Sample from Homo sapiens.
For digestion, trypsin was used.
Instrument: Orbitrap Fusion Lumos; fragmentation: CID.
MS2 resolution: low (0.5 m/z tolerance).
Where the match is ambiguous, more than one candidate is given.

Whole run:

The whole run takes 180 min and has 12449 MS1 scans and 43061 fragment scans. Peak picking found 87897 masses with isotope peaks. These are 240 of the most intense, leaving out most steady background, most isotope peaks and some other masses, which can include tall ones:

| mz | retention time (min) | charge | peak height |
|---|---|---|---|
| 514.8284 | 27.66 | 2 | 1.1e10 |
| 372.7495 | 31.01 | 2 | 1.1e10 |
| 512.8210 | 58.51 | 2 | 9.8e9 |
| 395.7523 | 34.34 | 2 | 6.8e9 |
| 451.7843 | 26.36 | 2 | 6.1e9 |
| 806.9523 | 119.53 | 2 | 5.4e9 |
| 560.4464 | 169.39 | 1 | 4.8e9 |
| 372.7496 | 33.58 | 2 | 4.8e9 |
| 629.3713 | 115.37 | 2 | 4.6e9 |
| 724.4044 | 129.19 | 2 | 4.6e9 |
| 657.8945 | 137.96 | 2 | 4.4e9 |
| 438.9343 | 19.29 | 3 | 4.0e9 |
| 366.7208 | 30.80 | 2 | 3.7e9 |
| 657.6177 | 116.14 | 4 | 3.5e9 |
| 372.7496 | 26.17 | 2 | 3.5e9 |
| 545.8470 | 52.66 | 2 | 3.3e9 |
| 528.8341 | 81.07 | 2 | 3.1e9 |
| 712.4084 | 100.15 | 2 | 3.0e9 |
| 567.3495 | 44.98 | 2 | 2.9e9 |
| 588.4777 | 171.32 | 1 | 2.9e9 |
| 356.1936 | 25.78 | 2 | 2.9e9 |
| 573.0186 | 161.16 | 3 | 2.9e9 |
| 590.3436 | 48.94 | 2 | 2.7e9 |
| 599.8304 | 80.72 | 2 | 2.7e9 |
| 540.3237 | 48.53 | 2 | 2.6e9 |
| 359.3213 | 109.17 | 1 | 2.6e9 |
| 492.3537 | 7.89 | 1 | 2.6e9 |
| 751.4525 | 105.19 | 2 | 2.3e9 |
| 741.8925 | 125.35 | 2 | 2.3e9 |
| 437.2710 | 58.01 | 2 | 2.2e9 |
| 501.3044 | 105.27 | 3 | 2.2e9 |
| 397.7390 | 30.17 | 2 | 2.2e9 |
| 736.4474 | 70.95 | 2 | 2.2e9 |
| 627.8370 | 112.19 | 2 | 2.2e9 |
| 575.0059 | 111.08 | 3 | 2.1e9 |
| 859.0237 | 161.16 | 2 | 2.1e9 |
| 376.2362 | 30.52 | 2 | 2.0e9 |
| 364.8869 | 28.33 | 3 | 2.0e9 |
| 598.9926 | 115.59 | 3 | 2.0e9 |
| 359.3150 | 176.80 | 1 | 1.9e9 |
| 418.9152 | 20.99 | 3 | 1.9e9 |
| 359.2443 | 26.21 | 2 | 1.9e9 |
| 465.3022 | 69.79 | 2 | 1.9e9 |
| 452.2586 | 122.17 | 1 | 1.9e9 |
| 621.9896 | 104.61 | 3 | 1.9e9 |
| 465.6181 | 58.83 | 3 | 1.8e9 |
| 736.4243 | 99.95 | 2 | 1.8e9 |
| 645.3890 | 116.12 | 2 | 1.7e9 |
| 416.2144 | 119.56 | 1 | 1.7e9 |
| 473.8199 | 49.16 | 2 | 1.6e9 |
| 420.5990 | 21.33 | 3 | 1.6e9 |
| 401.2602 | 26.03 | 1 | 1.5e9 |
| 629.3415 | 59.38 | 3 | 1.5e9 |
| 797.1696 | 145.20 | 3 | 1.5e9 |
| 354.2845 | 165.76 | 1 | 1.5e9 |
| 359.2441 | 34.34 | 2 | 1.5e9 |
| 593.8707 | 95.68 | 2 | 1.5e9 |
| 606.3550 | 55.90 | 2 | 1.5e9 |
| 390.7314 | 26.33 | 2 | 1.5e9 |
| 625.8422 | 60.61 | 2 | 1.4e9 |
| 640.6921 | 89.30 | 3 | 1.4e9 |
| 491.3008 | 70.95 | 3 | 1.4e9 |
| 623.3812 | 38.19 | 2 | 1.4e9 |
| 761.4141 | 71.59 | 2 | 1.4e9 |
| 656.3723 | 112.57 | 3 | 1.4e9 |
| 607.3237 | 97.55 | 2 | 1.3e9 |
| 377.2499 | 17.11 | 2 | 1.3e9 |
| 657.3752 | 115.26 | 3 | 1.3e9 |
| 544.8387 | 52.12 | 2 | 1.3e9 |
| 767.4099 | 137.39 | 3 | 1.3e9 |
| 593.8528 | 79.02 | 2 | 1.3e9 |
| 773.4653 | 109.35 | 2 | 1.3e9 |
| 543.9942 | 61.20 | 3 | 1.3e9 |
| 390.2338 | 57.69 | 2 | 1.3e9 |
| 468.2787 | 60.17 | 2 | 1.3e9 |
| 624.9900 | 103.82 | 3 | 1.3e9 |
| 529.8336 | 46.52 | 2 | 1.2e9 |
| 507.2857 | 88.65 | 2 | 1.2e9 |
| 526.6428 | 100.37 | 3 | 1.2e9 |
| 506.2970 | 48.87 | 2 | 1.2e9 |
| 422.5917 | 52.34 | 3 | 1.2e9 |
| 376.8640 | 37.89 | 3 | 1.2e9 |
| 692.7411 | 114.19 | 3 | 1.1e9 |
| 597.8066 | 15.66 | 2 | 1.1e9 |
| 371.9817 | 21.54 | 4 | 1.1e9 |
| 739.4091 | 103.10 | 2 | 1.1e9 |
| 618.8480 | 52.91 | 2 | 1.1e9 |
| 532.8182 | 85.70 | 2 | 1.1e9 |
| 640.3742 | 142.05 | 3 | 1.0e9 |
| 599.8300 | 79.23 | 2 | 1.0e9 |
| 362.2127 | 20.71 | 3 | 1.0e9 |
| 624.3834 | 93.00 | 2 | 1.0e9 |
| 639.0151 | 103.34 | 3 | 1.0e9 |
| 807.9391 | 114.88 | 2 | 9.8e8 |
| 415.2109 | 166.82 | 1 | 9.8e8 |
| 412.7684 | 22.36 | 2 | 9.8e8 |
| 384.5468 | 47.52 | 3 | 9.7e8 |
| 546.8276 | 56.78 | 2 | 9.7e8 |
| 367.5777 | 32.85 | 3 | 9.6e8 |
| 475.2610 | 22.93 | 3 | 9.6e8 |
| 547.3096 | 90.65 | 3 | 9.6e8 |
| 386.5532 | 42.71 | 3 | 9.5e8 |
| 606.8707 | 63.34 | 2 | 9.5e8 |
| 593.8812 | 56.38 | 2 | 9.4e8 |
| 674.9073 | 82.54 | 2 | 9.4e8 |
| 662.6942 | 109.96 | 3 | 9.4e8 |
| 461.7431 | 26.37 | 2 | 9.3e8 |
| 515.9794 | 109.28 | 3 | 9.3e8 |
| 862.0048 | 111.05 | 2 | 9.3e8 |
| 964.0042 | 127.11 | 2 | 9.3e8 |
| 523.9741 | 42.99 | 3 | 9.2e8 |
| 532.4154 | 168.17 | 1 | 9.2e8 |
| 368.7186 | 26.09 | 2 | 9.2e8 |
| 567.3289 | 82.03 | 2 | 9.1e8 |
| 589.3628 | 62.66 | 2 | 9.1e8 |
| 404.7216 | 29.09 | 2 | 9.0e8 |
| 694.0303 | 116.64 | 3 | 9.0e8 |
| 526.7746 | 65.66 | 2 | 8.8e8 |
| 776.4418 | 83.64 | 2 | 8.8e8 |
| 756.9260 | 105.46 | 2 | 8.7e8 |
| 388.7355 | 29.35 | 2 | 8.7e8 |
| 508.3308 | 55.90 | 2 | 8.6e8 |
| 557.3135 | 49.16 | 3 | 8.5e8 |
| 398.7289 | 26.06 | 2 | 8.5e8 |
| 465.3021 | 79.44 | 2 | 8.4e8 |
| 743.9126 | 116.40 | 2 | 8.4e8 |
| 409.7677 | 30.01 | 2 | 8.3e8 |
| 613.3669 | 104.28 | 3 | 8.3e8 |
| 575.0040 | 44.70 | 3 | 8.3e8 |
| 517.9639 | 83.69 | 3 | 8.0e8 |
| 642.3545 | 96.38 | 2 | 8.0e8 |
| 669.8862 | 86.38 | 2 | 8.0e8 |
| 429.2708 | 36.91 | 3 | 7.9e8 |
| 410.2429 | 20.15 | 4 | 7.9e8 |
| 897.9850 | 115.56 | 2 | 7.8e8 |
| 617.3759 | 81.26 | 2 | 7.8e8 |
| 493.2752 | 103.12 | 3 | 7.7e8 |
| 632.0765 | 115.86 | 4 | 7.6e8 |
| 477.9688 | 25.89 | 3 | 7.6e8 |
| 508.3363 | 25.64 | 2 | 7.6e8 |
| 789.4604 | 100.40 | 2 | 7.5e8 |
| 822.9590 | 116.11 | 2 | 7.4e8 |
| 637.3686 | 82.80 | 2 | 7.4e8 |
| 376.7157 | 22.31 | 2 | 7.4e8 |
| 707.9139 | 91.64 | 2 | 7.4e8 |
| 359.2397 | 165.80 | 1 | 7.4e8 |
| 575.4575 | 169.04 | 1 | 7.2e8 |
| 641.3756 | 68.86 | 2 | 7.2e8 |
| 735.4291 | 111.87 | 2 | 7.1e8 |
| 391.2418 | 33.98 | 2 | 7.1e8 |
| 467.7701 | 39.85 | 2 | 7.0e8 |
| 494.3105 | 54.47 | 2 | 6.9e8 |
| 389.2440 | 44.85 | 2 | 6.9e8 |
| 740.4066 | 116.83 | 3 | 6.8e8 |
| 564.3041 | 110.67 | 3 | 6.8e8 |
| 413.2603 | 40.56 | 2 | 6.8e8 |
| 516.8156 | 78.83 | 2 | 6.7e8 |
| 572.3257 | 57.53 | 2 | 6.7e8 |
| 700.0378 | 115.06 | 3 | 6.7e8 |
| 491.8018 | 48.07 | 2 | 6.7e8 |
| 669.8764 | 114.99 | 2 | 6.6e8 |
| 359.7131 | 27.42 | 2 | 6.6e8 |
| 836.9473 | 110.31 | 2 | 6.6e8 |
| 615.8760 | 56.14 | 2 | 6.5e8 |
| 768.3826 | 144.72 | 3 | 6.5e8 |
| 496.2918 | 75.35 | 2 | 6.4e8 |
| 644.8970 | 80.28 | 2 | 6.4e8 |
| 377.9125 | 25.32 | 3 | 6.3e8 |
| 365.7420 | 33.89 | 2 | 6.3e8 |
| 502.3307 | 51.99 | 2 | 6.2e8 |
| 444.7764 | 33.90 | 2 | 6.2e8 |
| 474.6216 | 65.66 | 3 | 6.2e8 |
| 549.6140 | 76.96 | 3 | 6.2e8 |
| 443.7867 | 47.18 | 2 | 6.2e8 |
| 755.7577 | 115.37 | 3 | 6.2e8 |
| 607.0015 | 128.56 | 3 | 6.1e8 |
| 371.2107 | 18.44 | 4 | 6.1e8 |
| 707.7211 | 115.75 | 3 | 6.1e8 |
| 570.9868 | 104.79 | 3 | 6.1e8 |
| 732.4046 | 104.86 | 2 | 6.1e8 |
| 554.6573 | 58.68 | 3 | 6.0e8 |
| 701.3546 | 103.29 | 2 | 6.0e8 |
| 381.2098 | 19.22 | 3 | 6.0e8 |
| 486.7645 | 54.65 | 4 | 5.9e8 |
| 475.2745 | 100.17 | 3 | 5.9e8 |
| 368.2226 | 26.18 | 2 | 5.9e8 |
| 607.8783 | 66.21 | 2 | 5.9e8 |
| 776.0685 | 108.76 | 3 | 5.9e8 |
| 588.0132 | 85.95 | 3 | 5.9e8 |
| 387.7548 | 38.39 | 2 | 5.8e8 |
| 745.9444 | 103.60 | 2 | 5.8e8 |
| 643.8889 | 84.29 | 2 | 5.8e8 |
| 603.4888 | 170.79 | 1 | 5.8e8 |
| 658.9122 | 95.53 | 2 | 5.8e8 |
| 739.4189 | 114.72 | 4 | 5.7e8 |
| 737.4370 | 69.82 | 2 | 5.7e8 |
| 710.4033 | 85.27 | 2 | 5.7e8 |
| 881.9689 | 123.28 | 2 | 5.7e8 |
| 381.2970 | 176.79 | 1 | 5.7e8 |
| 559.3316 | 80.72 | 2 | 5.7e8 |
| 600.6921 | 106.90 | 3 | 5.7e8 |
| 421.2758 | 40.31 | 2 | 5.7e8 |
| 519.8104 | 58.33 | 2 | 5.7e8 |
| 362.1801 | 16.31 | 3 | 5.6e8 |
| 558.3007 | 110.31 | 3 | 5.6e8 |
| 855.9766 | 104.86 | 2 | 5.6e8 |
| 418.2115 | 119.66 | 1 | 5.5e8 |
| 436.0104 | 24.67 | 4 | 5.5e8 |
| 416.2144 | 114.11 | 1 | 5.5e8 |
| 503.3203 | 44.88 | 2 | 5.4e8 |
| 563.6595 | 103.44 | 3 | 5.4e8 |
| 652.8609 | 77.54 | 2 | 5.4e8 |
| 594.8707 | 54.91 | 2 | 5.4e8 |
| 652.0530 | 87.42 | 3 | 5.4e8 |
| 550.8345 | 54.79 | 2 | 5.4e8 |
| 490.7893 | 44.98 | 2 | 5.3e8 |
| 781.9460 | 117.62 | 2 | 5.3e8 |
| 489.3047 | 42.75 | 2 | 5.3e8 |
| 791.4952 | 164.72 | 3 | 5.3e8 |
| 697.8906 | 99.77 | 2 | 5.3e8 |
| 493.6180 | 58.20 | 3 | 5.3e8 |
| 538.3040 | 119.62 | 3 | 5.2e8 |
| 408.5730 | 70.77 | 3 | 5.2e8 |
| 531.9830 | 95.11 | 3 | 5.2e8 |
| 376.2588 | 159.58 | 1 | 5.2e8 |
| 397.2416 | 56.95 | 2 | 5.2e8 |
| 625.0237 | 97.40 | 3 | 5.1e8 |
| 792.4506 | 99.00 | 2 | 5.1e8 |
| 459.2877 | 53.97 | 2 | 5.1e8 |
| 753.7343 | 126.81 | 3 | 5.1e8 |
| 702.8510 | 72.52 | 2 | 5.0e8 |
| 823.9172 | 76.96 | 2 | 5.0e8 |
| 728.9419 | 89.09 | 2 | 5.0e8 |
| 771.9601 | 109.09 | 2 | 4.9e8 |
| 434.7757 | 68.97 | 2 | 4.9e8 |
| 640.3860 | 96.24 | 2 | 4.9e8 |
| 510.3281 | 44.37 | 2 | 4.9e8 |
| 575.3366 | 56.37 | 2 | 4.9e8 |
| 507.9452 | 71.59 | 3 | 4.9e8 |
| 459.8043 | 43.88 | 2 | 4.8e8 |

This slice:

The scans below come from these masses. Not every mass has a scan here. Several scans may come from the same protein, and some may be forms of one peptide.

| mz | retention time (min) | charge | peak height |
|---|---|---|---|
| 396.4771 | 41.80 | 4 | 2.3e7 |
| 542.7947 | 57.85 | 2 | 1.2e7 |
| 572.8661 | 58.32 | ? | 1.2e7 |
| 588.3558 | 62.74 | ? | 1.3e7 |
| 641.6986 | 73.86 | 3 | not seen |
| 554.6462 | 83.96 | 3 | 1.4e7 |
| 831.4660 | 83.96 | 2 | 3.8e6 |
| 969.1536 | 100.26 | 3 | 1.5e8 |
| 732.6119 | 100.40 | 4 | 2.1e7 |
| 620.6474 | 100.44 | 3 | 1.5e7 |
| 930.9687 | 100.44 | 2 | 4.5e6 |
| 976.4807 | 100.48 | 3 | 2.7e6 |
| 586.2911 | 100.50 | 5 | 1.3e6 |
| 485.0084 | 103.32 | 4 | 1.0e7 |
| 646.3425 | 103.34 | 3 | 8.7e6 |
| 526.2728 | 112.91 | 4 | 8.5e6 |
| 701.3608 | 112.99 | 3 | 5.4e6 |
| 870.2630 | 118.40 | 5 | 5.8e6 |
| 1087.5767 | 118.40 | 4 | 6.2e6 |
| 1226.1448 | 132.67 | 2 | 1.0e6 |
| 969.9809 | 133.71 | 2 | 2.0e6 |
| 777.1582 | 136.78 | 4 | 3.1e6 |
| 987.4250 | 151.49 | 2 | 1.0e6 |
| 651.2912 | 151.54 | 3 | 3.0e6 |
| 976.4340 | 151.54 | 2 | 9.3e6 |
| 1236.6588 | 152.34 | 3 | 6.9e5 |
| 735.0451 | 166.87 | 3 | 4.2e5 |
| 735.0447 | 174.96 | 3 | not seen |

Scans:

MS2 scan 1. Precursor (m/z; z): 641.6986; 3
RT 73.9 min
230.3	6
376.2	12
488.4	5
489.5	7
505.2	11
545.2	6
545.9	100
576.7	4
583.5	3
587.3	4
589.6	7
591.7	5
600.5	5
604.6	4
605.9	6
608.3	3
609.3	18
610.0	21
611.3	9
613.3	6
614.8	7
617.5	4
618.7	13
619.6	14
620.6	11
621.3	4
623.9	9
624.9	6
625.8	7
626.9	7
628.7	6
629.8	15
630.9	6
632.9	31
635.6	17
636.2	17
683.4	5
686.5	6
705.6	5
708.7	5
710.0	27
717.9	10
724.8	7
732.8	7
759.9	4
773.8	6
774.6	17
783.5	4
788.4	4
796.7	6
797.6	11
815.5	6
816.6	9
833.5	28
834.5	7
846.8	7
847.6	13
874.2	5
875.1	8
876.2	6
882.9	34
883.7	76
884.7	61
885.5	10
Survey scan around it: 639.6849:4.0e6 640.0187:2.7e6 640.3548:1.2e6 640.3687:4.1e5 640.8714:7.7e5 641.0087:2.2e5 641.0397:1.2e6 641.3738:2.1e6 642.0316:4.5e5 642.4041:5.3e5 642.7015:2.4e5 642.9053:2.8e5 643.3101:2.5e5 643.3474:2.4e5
Explained peaks: {"545.9": "b_5++", "833.5": "y_5", "710.0": "y_8++", "610.0": "b_6++", "774.6": "b_9++", "376.2": "y_1", "505.2": "b_2", "717.9": "b_8++", "489.5": "y_2", "705.6": "y_4"}
ID: (tmt)-C(cam)DK(tmt)LDQSEIK(tmt) - 99%
Source protein: Dedicator of cytokinesis protein 9 (DOCK9, Q9BZ29)

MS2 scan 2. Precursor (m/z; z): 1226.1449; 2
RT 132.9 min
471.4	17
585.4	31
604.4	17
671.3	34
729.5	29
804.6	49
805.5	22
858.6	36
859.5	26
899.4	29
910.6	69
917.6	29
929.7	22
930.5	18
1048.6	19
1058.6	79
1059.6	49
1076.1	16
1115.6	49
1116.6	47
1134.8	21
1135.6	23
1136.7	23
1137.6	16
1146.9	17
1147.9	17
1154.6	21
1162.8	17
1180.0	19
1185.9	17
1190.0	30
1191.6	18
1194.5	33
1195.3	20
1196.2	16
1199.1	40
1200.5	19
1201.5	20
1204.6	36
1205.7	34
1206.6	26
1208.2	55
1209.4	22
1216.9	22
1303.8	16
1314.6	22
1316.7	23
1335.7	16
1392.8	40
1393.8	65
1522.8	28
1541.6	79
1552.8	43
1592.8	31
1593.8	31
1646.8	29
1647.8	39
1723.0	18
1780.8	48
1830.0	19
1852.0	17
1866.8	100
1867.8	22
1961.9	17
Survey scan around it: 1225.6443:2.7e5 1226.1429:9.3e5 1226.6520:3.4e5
Explained peaks: {"1058.6": "b_7", "1059.6": "b_7 M+1", "804.6": "y_5", "1115.6": "b_8", "1392.8": "y_11", "858.6": "b_5", "1592.8": "y_13", "1593.8": "y_13 M+1", "917.6": "y_6", "1646.8": "b_13", "729.5": "b_4", "1135.6": "y_8", "929.7": "b_6", "1216.9": "p-H2O++", "805.5": "y_5 M+1", "1830.0": "b_15-NH3", "1048.6": "y_7", "471.4": "b_2", "1961.9": "y_16-H2O", "604.4": "y_3", "1335.7": "y_10"}
ID: (tmt)-IQEEEAEGISSMLSLNNK(tmt) picked at isotope +1 - 90%
Source protein: Inositol 1,4,5-trisphosphate-gated calcium channel ITPR3 (ITPR3, Q14573)

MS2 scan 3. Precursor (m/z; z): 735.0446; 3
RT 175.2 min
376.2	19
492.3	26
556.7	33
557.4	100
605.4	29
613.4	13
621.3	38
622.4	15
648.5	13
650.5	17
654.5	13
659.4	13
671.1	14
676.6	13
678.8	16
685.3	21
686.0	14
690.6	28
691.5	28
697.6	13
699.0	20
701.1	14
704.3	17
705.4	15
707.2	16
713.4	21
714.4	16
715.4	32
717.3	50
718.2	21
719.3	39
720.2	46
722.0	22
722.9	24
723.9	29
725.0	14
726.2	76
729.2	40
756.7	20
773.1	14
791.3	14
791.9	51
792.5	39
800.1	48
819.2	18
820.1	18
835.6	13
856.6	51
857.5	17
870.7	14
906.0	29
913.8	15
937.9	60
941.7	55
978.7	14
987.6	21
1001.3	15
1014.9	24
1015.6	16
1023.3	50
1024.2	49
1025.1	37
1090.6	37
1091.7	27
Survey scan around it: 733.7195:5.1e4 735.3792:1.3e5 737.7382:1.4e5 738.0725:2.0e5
Explained peaks: {"557.4": "y_9++", "937.9": "y_16++", "941.7": "b_15++", "791.9": "b_12++", "856.6": "b_13++", "800.1": "y_14++", "729.2": "p-H2O+++", "621.3": "y_5", "1090.6": "b_8", "906.0": "b_14++", "605.4": "b_3", "1091.7": "b_8 M+1", "492.3": "y_4", "376.2": "y_3-NH3", "704.3": "b_4", "650.5": "y_11++", "707.2": "y_12++", "622.4": "y_5 M+1"}
ID: (tmt)-VFEVSLADLQNDEVAFR + a sodium ion in place of a proton (+21.982 Da) (site open) - 90%
Source protein: Small ribosomal subunit protein eS1 (RPS3A, P61247)

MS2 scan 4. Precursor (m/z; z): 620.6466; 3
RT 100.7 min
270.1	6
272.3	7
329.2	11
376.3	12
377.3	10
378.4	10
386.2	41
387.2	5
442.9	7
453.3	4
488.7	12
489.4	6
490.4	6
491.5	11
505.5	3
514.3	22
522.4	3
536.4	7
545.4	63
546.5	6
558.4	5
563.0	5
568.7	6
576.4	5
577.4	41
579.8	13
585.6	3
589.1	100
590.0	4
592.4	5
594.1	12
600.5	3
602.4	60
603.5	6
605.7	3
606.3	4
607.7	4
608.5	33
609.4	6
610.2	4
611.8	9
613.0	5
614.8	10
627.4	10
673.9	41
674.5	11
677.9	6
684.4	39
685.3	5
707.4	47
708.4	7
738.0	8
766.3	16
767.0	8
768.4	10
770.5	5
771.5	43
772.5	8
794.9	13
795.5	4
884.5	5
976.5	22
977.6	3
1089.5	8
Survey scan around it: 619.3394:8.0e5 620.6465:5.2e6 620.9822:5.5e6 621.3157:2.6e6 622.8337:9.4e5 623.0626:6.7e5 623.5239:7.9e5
Explained peaks: {"589.1": "b_9++", "545.4": "b_8++", "707.4": "b_4", "771.5": "y_8", "386.2": "y_4", "673.9": "b_11++", "577.4": "y_12++", "684.4": "y_7", "608.5": "b_10-H2O++", "514.3": "y_5", "976.5": "b_7", "766.3": "b_13++", "579.8": "b_9-H2O++", "794.9": "b_14++", "488.7": "b_7++", "491.5": "y_10-H2O++", "329.2": "y_3", "614.8": "p-H2O+++", "627.4": "y_6", "1089.5": "b_8", "738.0": "b_12++", "772.5": "y_8 M+1", "708.4": "b_4 M+1", "442.9": "y_9++", "272.3": "y_2", "489.4": "b_2", "387.2": "y_4 M+1", "576.4": "b_3", "685.3": "y_7 M+1", "884.5": "y_9", "558.4": "b_3-H2O", "977.6": "b_7 M+1"}
ID: (tmt)-C(cam)VSMPGDISGLQGGPR - 99%
Source protein: Patatin-like phospholipase domain-containing protein 6 (PNPLA6, Q8IY17)

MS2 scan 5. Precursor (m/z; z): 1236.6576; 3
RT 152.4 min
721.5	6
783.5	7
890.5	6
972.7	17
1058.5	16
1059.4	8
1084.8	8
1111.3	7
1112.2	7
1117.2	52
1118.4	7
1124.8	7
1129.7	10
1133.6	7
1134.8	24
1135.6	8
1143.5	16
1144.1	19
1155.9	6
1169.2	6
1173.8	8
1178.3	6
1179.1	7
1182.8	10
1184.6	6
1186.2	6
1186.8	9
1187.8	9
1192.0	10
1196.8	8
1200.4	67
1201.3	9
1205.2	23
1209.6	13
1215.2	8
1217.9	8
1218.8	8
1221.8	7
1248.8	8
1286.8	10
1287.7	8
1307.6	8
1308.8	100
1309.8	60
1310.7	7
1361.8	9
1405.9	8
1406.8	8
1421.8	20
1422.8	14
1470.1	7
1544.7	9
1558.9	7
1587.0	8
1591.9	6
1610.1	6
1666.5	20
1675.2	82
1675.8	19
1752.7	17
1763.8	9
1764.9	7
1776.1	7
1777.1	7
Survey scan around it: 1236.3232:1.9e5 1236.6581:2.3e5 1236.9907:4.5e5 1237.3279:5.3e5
Explained peaks: {"1308.8": "y_9", "1675.2": "y_29++", "1200.4": "b_21++", "1309.8": "y_9 M+1", "1117.2": "y_29+++", "1134.8": "b_20-H2O++", "1666.5": "b_29++", "1421.8": "y_10", "972.7": "y_15++", "1143.5": "b_20++", "1058.5": "y_17++", "1422.8": "y_10 M+1", "1361.8": "b_11", "1763.8": "b_15", "1544.7": "b_27++", "1084.8": "y_28+++", "1248.8": "b_22++ or b_10", "1173.8": "y_19++", "783.5": "y_4", "1764.9": "b_15 M+1", "1124.8": "y_7", "1133.6": "b_9", "1558.9": "y_11", "721.5": "b_5", "1591.9": "b_13"}
ID: (tmt)-EPPPAVLEADLTEGDLANSHLPSEVLYMLK(tmt) picked at isotope +1 - 98%
Source protein: Patatin-like phospholipase domain-containing protein 6 (PNPLA6, Q8IY17)

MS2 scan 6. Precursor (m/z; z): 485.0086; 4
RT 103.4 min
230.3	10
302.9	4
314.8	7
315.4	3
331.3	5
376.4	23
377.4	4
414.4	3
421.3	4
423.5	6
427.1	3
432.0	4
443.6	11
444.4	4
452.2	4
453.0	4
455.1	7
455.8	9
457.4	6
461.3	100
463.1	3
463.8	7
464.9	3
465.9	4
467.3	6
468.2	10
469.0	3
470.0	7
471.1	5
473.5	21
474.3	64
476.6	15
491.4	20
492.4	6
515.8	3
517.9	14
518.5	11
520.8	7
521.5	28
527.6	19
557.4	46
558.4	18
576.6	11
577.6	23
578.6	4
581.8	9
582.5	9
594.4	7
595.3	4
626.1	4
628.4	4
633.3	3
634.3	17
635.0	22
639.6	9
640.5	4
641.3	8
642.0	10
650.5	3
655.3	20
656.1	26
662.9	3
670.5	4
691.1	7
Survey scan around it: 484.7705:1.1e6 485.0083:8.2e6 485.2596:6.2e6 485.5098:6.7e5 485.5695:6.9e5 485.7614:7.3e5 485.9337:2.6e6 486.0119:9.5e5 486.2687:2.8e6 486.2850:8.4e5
Explained peaks: {"461.3": "y_9+++", "474.3": "y_2-NH3", "557.4": "b_3", "577.6": "y_7++", "376.4": "y_1", "655.3": "b_9++", "491.4": "y_2", "558.4": "b_3 M+1", "634.3": "y_8++", "517.9": "b_7++", "581.8": "b_8++", "492.4": "y_2 M+1", "331.3": "b_1", "670.5": "b_4", "628.4": "y_3", "377.4": "y_1 M+1"}
ID: (tmt)-TPELNLDQFHDK(tmt), carrying a sodium ion in place of a proton (+21.982 Da) at an undetermined site - 90%
Source protein: Calnexin (CANX, P27824)

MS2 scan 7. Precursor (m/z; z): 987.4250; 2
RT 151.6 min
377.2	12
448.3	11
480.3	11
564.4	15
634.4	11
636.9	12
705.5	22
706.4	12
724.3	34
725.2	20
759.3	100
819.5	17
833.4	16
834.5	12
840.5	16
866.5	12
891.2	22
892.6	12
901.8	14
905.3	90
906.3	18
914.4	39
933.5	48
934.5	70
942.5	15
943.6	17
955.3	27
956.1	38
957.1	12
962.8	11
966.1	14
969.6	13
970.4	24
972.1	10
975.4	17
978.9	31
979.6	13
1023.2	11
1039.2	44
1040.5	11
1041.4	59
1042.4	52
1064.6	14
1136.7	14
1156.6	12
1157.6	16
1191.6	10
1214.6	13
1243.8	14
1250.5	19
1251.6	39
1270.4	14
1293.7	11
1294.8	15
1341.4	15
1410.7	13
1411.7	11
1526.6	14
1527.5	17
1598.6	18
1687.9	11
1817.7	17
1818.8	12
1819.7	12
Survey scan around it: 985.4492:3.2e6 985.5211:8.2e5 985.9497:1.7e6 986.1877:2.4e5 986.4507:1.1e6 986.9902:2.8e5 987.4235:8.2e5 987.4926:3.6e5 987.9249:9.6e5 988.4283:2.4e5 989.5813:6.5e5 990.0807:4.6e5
Explained peaks: {"1041.4": "y_8", "933.5": "b_6", "724.3": "y_5", "978.9": "p-H2O++", "705.5": "b_4", "725.2": "y_5 M+1", "1250.5": "b_9", "1064.6": "b_7", "1526.6": "y_12", "377.2": "b_1", "706.4": "b_4 M+1", "480.3": "y_3", "634.4": "b_3", "448.3": "b_2"}
ID: (tmt)-FAWAIDMADEDYEF and a sodium ion in place of a proton (+21.982 Da), position not fixed by the fragments - 90%
Source protein: DNA topoisomerase 1 (TOP1, P11387)

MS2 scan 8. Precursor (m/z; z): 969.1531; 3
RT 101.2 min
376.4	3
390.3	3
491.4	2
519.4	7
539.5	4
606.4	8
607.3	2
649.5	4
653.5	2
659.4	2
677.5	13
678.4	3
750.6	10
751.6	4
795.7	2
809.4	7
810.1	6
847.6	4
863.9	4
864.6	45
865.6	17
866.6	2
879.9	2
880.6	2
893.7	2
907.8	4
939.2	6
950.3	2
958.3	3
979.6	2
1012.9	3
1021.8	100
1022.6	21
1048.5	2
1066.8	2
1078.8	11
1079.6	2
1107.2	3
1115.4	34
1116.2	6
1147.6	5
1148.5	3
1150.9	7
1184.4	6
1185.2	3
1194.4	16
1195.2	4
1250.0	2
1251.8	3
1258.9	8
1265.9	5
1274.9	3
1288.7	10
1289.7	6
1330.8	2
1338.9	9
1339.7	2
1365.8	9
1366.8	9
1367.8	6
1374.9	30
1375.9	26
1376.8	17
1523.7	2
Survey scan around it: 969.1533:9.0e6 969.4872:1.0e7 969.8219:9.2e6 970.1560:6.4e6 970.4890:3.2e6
Explained peaks: {"1021.8": "b_16++", "864.6": "y_5", "1115.4": "y_17++", "865.6": "y_5 M+1", "1194.4": "y_19++", "677.5": "b_4", "1078.8": "b_17++", "750.6": "y_4", "1288.7": "y_9", "1258.9": "y_20++", "606.4": "b_3", "809.4": "b_12++", "1150.9": "y_18++", "519.4": "b_2", "1184.4": "b_19++", "1289.7": "y_9 M+1", "1147.6": "b_9", "1265.9": "b_20++", "907.8": "b_14++", "847.6": "y_5-NH3", "649.5": "a_4", "539.5": "y_2", "751.6": "y_4 M+1", "678.4": "b_4 M+1", "1148.5": "b_9 M+1", "958.3": "y_14++", "376.4": "y_1", "390.3": "b_1", "979.6": "y_6", "491.4": "a_2", "1066.8": "y_16++", "653.5": "y_3", "659.4": "b_4-H2O", "1048.5": "b_8", "607.3": "b_3 M+1"}
ID: (tmt)-C(cam)ESAPGC(cam)GVWQRPVIDNPNYK(tmt) - 99%
Source protein: Calnexin (CANX, P27824)

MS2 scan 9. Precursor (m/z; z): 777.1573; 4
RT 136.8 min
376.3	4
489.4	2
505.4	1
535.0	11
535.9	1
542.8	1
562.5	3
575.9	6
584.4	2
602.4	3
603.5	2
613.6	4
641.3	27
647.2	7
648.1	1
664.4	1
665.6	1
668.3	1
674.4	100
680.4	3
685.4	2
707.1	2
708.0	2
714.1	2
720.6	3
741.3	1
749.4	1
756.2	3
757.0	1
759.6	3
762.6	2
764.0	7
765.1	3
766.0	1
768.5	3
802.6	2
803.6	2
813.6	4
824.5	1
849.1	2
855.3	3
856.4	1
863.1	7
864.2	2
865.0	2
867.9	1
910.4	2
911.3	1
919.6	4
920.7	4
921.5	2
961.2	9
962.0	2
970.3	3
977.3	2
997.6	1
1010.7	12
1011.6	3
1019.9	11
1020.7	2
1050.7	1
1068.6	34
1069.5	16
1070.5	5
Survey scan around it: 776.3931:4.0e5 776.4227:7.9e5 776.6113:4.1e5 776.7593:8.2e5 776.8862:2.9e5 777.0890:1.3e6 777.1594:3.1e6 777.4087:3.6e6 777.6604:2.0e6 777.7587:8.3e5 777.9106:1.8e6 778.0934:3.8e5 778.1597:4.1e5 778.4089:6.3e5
Explained peaks: {"1068.6": "y_7", "1069.5": "y_7 M+1", "1010.7": "b_18-H2O++", "535.0": "y_7++", "1019.9": "b_18++", "961.2": "b_17-H2O++", "863.1": "b_15++", "764.0": "b_13++", "813.6": "b_14++", "919.6": "b_16++", "376.3": "y_1", "562.5": "y_3"}
ID: (tmt)-ETAHSVLGSDANDVVITVPFDFGEK(tmt) - 99%
Source protein: Heat shock 70 kDa protein 14 (HSPA14, Q0VDF9)

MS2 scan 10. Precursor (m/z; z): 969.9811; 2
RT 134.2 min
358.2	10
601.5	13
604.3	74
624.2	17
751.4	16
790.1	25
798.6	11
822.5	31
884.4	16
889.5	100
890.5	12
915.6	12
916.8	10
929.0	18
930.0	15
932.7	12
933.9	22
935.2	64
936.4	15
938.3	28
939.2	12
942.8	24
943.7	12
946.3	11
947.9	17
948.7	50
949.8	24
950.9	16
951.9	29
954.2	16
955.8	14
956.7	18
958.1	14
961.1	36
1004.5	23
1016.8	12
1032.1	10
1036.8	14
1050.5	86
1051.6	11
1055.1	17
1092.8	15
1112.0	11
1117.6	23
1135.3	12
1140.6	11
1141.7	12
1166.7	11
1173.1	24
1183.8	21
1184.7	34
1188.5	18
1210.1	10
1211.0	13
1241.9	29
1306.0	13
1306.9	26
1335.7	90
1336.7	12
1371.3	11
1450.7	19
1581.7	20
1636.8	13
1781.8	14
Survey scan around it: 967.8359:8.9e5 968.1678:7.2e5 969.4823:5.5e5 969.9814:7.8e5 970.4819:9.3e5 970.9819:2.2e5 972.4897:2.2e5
Explained peaks: {"889.5": "y_8", "1335.7": "y_12", "1050.5": "b_7", "604.3": "b_3", "961.1": "p-H2O++", "822.5": "b_5", "1004.5": "y_9", "1117.6": "y_10", "1581.7": "y_14", "1450.7": "y_13", "1188.5": "y_11", "751.4": "b_4", "1636.8": "b_12", "1336.7": "y_12 M+1", "890.5": "y_8 M+1", "1051.6": "b_7 M+1", "358.2": "b_1"}
ID: (tmt)-QMDFAIDWTAVEAGR - 99%
Source protein: Patatin-like phospholipase domain-containing protein 6 (PNPLA6, Q8IY17)

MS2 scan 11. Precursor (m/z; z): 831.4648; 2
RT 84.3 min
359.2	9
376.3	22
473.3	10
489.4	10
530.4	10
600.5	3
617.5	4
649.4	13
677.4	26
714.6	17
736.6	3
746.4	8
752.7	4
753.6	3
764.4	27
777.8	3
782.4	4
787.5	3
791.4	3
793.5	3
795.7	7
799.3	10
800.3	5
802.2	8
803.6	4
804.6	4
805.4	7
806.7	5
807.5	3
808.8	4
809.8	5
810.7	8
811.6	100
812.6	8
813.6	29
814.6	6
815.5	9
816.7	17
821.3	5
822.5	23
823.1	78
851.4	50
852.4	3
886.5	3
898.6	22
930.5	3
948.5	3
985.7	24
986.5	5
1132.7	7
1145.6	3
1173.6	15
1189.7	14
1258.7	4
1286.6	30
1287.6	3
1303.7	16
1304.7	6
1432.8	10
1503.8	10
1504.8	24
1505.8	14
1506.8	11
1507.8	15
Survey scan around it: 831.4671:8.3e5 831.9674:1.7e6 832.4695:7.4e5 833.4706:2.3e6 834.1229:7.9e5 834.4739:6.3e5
Explained peaks: {"811.6": "y_5", "851.4": "b_6", "1286.6": "b_10", "764.4": "b_5", "677.4": "b_4", "985.7": "y_7", "822.5": "p-H2O++", "376.3": "y_1", "898.6": "y_6", "714.6": "y_4", "1303.7": "y_10", "1173.6": "b_9", "1189.7": "y_9", "649.4": "a_4", "489.4": "y_2", "473.3": "b_2", "530.4": "b_3", "359.2": "b_1", "812.6": "y_5 M+1", "746.4": "b_5-H2O", "1132.7": "y_8", "1304.7": "y_10 M+1", "986.5": "y_7 M+1", "617.5": "y_3", "1258.7": "a_10", "600.5": "y_3-NH3", "1145.6": "a_9", "948.5": "b_7", "930.5": "b_7-H2O", "852.4": "b_6 M+1", "1287.6": "b_10 M+1", "793.5": "y_5-H2O"}
ID: (tmt)-ENGFSSPPQIK(tmt) - 99%
Source protein: DNA topoisomerase 1 (TOP1, P11387)

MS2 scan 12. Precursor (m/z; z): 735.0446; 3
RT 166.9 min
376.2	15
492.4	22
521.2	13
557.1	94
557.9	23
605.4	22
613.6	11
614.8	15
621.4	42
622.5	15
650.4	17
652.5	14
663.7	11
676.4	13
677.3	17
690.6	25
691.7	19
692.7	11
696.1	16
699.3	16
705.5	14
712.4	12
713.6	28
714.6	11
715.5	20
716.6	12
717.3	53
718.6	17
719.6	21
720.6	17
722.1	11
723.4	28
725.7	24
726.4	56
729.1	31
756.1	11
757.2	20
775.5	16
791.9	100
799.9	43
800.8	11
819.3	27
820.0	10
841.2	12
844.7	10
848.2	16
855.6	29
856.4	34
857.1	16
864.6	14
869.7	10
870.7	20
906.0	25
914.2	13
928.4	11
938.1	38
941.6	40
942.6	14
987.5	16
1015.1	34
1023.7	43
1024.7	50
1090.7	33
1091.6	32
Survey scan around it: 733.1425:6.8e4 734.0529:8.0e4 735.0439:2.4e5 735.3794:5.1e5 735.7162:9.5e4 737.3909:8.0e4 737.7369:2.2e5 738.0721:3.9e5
Same precursor as scan 3, but 8 min earlier. Recurring here: that scan's b_14++, b_15++, y_4, y_5, y_9++, y_11++, y_14++ and y_16++.
Explained peaks: {"791.9": "b_12++", "557.1": "y_9++", "799.9": "y_14++", "621.4": "y_5", "941.6": "b_15++", "938.1": "y_16++", "1015.1": "b_16++", "856.4": "b_13++", "1090.7": "b_8", "729.1": "p-H2O+++", "723.4": "b_11++", "906.0": "b_14++", "492.4": "y_4", "605.4": "b_3", "650.4": "y_11++", "614.8": "y_10++", "376.2": "y_3-NH3", "622.5": "y_5 M+1", "864.6": "y_15++"}
ID: (tmt)-VFEVSLADLQNDEVAFR with a sodium ion in place of a proton (+21.982 Da); the site is not settled - 90%
Source protein: Small ribosomal subunit protein eS1 (RPS3A, P61247)

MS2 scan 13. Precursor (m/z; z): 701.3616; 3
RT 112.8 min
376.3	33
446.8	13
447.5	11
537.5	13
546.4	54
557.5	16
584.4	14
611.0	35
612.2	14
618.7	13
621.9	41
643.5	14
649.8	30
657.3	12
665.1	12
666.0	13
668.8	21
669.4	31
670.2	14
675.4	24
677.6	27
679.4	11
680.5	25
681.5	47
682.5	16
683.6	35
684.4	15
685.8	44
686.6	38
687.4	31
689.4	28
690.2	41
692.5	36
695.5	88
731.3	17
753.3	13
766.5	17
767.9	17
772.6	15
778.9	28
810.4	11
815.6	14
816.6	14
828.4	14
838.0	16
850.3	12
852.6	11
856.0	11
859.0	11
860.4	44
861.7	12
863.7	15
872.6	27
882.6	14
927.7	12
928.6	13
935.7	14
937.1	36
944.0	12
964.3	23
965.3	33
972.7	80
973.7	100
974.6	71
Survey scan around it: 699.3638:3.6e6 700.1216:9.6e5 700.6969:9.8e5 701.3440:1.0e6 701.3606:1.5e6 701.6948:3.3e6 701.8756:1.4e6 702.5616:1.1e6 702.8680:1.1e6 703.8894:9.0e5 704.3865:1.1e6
Explained peaks: {"695.5": "p-H2O+++", "546.4": "y_3", "860.4": "b_4", "621.9": "y_8++", "376.3": "y_1", "778.9": "b_9++", "675.4": "y_4", "731.3": "b_3", "772.6": "y_5", "584.4": "b_6++ or b_2-H2O", "935.7": "y_6", "666.0": "b_7++"}
ID: (tmt)-WWEEERYPEGIK(tmt), carrying a sodium ion in place of a proton (+21.982 Da) at an undetermined site - 90%
Source protein: DNA topoisomerase 1 (TOP1, P11387)

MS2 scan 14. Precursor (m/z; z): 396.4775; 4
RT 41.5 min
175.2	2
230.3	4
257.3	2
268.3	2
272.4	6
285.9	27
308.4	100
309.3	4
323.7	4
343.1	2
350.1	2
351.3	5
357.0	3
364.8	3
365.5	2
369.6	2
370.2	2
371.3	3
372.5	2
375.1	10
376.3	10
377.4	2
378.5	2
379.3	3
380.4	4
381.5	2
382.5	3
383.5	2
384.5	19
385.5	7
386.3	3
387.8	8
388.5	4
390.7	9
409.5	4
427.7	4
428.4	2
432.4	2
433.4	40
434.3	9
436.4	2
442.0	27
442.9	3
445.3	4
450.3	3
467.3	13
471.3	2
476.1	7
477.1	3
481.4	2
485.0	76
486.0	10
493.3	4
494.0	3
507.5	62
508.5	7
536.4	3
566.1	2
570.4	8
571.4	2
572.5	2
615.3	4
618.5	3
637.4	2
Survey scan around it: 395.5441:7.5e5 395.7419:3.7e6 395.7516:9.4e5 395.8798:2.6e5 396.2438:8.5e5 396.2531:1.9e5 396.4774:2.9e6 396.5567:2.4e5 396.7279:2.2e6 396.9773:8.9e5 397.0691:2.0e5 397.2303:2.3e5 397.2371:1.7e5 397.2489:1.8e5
Explained peaks: {"308.4": "b_4++", "485.0": "y_7++", "507.5": "b_8++", "433.4": "y_2", "442.0": "b_7++", "285.9": "y_3++", "384.5": "b_9+++", "376.3": "y_1", "434.3": "y_2 M+1", "570.4": "y_3", "615.3": "b_4", "377.4": "y_1 M+1", "571.4": "y_3 M+1"}
ID: (tmt)-RGGDPGLMHGK(tmt) - 99%
Source protein: Retinol dehydrogenase 14 (RDH14, Q9HBH5)

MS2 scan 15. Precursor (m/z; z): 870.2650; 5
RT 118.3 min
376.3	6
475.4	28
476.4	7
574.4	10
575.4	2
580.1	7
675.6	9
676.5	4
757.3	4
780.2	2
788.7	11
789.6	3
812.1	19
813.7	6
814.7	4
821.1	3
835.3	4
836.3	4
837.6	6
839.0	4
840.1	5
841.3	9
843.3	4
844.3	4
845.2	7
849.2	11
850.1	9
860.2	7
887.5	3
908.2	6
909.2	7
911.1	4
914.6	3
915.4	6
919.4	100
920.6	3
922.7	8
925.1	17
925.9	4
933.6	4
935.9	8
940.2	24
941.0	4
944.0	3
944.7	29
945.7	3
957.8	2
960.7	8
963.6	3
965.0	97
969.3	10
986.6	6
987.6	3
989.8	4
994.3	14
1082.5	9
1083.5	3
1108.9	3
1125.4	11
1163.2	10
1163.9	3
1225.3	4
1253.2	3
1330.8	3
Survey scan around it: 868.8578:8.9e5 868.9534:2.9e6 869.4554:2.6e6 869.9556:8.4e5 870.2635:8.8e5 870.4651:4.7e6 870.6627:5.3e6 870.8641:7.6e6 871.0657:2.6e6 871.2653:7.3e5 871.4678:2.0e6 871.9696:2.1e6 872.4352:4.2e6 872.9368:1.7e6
Explained peaks: {"944.7": "y_12++", "475.4": "y_2", "849.2": "b_11++", "788.7": "y_9++", "1163.2": "b_24+++", "574.4": "y_3", "675.6": "y_4", "476.4": "y_2 M+1", "376.3": "y_1", "676.5": "y_4 M+1", "575.4": "y_3 M+1"}
ID: (tmt)-VNDNK(tmt)EPEQIAFQDEDEAQLNK(tmt)ENWTVVK(tmt) - 99%
Source protein: Chromatin assembly factor 1 subunit B (CHAF1B, Q13112)

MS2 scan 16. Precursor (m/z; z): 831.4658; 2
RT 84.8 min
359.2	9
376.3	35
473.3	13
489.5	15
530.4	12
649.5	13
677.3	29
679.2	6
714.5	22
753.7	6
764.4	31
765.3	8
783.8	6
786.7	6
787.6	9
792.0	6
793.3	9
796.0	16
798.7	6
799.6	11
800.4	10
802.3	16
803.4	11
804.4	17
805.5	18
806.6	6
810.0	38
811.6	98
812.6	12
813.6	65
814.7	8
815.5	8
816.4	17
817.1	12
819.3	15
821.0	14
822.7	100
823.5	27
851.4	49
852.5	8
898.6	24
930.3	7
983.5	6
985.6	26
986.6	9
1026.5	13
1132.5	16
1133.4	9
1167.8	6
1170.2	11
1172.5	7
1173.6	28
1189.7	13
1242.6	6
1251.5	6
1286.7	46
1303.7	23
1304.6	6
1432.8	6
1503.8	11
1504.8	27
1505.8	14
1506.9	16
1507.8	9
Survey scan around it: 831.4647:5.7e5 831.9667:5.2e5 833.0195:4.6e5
Same precursor as scan 11. Shared peaks include scan 11's y_1, y_2, y_4, y_5, y_6, y_7, y_9 and y_10.
Explained peaks: {"822.7": "p-H2O++", "811.6": "y_5", "851.4": "b_6", "1286.7": "b_10", "376.3": "y_1", "764.4": "b_5", "677.3": "b_4", "1173.6": "b_9", "985.6": "y_7", "898.6": "y_6", "1303.7": "y_10", "714.5": "y_4", "489.5": "y_2", "1189.7": "y_9", "473.3": "b_2", "530.4": "b_3", "812.6": "y_5 M+1", "359.2": "b_1", "986.6": "y_7 M+1", "852.5": "b_6 M+1", "765.3": "b_5 M+1", "1304.6": "y_10 M+1"}
ID: (tmt)-ENGFSSPPQIK(tmt) - 99%
Source protein: DNA topoisomerase 1 (TOP1, P11387)

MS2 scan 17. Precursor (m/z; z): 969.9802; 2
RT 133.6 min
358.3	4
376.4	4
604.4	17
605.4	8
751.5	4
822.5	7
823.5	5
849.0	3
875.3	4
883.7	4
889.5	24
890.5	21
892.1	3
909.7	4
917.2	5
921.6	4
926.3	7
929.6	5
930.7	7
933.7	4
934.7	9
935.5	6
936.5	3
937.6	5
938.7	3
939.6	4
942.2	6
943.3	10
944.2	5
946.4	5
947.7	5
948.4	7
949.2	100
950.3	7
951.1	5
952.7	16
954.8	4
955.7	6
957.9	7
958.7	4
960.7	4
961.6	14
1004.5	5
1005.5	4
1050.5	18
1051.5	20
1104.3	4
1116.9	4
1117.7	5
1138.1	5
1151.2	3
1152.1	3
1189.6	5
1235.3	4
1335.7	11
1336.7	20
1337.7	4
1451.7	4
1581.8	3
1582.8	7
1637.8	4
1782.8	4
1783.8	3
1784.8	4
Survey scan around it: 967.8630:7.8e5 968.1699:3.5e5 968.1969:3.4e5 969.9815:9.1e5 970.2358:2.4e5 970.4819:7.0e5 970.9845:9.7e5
Same precursor as scan 10. Shared peaks include that scan's b_4, b_5, b_7, y_8, y_9, y_10, y_12 and y_14.
Explained peaks: {"889.5": "y_8", "1050.5": "b_7", "604.4": "b_3", "1335.7": "y_12", "605.4": "b_3 M+1", "822.5": "b_5", "1004.5": "y_9", "1117.7": "y_10", "1337.7": "b_9", "751.5": "b_4", "358.3": "b_1", "1581.8": "y_14"}
ID: (tmt)-QMDFAIDWTAVEAGR - 99%
Source protein: Patatin-like phospholipase domain-containing protein 6 (PNPLA6, Q8IY17)

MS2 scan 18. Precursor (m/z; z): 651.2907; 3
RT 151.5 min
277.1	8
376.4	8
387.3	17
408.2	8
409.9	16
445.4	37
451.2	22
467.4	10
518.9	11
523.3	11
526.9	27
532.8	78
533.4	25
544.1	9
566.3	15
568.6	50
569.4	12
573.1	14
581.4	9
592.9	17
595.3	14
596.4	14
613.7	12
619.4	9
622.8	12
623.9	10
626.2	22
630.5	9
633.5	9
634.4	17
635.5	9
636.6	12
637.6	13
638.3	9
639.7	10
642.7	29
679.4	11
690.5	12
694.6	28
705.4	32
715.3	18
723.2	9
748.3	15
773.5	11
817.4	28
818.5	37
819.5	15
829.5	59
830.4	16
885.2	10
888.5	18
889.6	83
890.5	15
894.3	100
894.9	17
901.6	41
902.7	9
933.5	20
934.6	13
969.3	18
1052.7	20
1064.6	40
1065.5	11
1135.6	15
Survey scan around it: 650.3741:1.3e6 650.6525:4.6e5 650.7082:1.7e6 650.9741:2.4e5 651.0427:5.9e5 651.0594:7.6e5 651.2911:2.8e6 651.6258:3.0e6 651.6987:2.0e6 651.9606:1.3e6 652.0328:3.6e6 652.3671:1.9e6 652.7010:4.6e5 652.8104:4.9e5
Against scan 7, the neutral mass is about 21.99 Da lighter. Recurring here: scan 7's b_3, b_4, b_6 and b_7.
Explained peaks: {"894.3": "b_13++", "532.8": "b_7++", "829.5": "b_12++", "568.6": "b_8++", "1064.6": "b_7", "818.5": "b_5", "705.4": "b_4", "817.4": "y_6", "933.5": "b_6", "888.5": "y_7", "634.4": "b_3", "1135.6": "b_8", "819.5": "b_5 M+1", "934.6": "b_6 M+1", "690.5": "b_10++", "1065.5": "b_7 M+1", "635.5": "b_3 M+1", "277.1": "y_2-H2O"}
ID: (tmt)-FAWAIDMADEDYEF - 90%
Source protein: DNA topoisomerase 1 (TOP1, P11387)

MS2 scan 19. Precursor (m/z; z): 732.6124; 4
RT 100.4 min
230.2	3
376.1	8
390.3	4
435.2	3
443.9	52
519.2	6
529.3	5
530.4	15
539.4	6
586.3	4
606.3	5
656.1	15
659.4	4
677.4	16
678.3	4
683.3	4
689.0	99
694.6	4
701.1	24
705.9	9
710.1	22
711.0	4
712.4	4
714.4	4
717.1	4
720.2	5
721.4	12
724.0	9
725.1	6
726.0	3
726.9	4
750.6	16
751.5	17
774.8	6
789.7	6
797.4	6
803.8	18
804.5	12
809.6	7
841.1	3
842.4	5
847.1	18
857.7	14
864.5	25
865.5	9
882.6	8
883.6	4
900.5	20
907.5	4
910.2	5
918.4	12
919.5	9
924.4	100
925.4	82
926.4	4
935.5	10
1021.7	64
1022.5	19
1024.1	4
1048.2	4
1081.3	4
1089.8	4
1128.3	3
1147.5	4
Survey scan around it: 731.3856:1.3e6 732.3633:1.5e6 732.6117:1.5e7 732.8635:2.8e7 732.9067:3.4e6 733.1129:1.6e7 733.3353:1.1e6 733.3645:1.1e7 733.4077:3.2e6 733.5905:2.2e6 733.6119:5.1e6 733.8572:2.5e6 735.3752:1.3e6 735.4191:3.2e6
Relative to scan 8, the neutral mass is about 21.98 Da heavier. Shared peaks include scan 8's b_3, b_4, b_9, b_12++, b_14++, y_2, y_4 and y_5.
Explained peaks: {"864.5": "y_5", "847.1": "y_20+++", "803.8": "y_19+++", "751.5": "y_17+++", "750.6": "y_4", "677.4": "b_4", "656.1": "y_9++", "865.5": "y_5 M+1", "809.6": "b_12++", "539.4": "y_2", "519.2": "b_2", "606.3": "b_3", "907.5": "b_14++", "390.3": "b_1", "678.3": "b_4 M+1", "659.4": "b_4-H2O", "1147.5": "b_9"}
ID: (tmt)-C(cam)ESAPGC(cam)GVWQRPVIDNPNYK(tmt) plus a sodium ion in place of a proton (+21.982 Da), site not determined - 90%
Source protein: Calnexin (CANX, P27824)

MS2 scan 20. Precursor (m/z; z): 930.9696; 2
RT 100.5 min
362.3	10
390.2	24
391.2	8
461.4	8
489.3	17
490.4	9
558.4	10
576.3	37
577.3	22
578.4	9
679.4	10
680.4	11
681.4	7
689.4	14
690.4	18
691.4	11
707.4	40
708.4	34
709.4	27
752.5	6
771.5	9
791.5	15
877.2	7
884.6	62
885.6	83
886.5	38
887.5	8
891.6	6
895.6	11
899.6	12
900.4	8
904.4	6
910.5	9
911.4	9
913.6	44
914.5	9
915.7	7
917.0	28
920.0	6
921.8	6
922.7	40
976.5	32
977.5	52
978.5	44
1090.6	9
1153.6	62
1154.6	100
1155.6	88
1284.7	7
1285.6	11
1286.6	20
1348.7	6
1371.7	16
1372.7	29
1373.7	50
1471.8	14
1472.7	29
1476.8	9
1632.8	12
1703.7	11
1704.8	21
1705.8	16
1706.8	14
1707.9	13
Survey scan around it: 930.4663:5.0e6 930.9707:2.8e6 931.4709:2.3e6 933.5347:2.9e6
Explained peaks: {"884.6": "y_9", "1153.6": "y_12", "707.4": "b_4", "576.3": "b_3", "976.5": "b_7", "390.2": "b_1", "489.3": "b_2", "1371.7": "y_14", "689.4": "b_4-H2O", "558.4": "b_3-H2O", "679.4": "a_4", "362.3": "a_1", "771.5": "y_8", "461.4": "a_2", "391.2": "b_1 M+1", "1284.7": "y_13", "921.8": "p-H2O++"}
ID: (tmt)-C(cam)VSMPGDISGLQGGPR picked at isotope +1 - 90%
Source protein: Patatin-like phospholipase domain-containing protein 6 (PNPLA6, Q8IY17)

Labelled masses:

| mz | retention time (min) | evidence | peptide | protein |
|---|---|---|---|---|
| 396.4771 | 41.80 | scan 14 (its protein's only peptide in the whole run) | (tmt)-RGGDPGLMHGK(tmt) | RDH14 (rests on one peptide) |
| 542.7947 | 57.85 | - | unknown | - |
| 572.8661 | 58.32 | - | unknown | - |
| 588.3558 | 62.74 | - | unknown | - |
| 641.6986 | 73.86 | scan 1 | (tmt)-C(cam)DK(tmt)LDQSEIK(tmt) | DOCK9 |
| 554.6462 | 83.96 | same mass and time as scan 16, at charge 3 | (tmt)-ENGFSSPPQIK(tmt) | TOP1 |
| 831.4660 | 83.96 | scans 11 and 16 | (tmt)-ENGFSSPPQIK(tmt) | TOP1 |
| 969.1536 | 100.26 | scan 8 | (tmt)-C(cam)ESAPGC(cam)GVWQRPVIDNPNYK(tmt) | CANX |
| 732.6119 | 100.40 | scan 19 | (tmt)-C(cam)ESAPGC(cam)GVWQRPVIDNPNYK(tmt) with a sodium ion in place of a proton (+21.982 Da); the site is not settled | CANX |
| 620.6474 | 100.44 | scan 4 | (tmt)-C(cam)VSMPGDISGLQGGPR | PNPLA6 |
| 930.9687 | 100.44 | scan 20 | (tmt)-C(cam)VSMPGDISGLQGGPR picked at isotope +1 | PNPLA6 |
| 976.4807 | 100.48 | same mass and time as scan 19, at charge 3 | (tmt)-C(cam)ESAPGC(cam)GVWQRPVIDNPNYK(tmt) plus a sodium ion in place of a proton (+21.982 Da), site not determined | CANX |
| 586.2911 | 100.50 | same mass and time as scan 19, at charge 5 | (tmt)-C(cam)ESAPGC(cam)GVWQRPVIDNPNYK(tmt) with a sodium ion in place of a proton (+21.982 Da); the site is not settled | CANX |
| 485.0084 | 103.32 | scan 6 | (tmt)-TPELNLDQFHDK(tmt) with a sodium ion in place of a proton (+21.982 Da); the site is not settled | CANX |
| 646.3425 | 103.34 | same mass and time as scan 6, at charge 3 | (tmt)-TPELNLDQFHDK(tmt) with a sodium ion in place of a proton (+21.982 Da); the site is not settled | CANX |
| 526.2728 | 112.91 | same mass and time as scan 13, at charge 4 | (tmt)-WWEEERYPEGIK(tmt) with a sodium ion in place of a proton (+21.982 Da); the site is not settled | TOP1 |
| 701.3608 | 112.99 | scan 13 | (tmt)-WWEEERYPEGIK(tmt) and a sodium ion in place of a proton (+21.982 Da), position not fixed by the fragments | TOP1 |
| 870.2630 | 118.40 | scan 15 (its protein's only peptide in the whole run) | (tmt)-VNDNK(tmt)EPEQIAFQDEDEAQLNK(tmt)ENWTVVK(tmt) | CHAF1B (rests on one peptide) |
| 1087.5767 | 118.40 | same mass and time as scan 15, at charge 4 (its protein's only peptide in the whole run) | (tmt)-VNDNK(tmt)EPEQIAFQDEDEAQLNK(tmt)ENWTVVK(tmt) | CHAF1B (rests on one peptide) |
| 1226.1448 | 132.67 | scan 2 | (tmt)-IQEEEAEGISSMLSLNNK(tmt) picked at isotope +1 | ITPR3 |
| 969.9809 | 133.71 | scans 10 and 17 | (tmt)-QMDFAIDWTAVEAGR | PNPLA6 |
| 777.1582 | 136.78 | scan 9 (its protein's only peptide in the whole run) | (tmt)-ETAHSVLGSDANDVVITVPFDFGEK(tmt) | HSPA14 (rests on one peptide) |
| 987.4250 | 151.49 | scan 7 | (tmt)-FAWAIDMADEDYEF with a sodium ion in place of a proton (+21.982 Da) (unlocalised) | TOP1 |
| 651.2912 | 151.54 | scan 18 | (tmt)-FAWAIDMADEDYEF | TOP1 |
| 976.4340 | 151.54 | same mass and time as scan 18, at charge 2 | (tmt)-FAWAIDMADEDYEF | TOP1 |
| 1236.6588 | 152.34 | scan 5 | (tmt)-EPPPAVLEADLTEGDLANSHLPSEVLYMLK(tmt) picked at isotope +1 | PNPLA6 |
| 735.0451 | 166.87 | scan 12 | (tmt)-VFEVSLADLQNDEVAFR, carrying a sodium ion in place of a proton (+21.982 Da) at an undetermined site | RPS3A |
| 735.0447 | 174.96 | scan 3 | (tmt)-VFEVSLADLQNDEVAFR plus a sodium ion in place of a proton (+21.982 Da), site not determined | RPS3A |

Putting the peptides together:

- Scans 4, 5, 10, 17 and 20: 3 peptides of Patatin-like phospholipase domain-containing protein 6 (PNPLA6, Q8IY17). These scans cover residues 162-191, 418-433 and 640-654 of its 1375 residues.
- Scans 6, 8 and 19: 2 peptides of Calnexin (CANX, P27824). These scans cover residues 171-182 and 360-380 of its 592 residues.
- Scans 7, 11, 13, 16 and 18: 3 peptides of DNA topoisomerase 1 (TOP1, P11387). These scans cover residues 107-117, 205-216 and 752-765 of its 765 residues.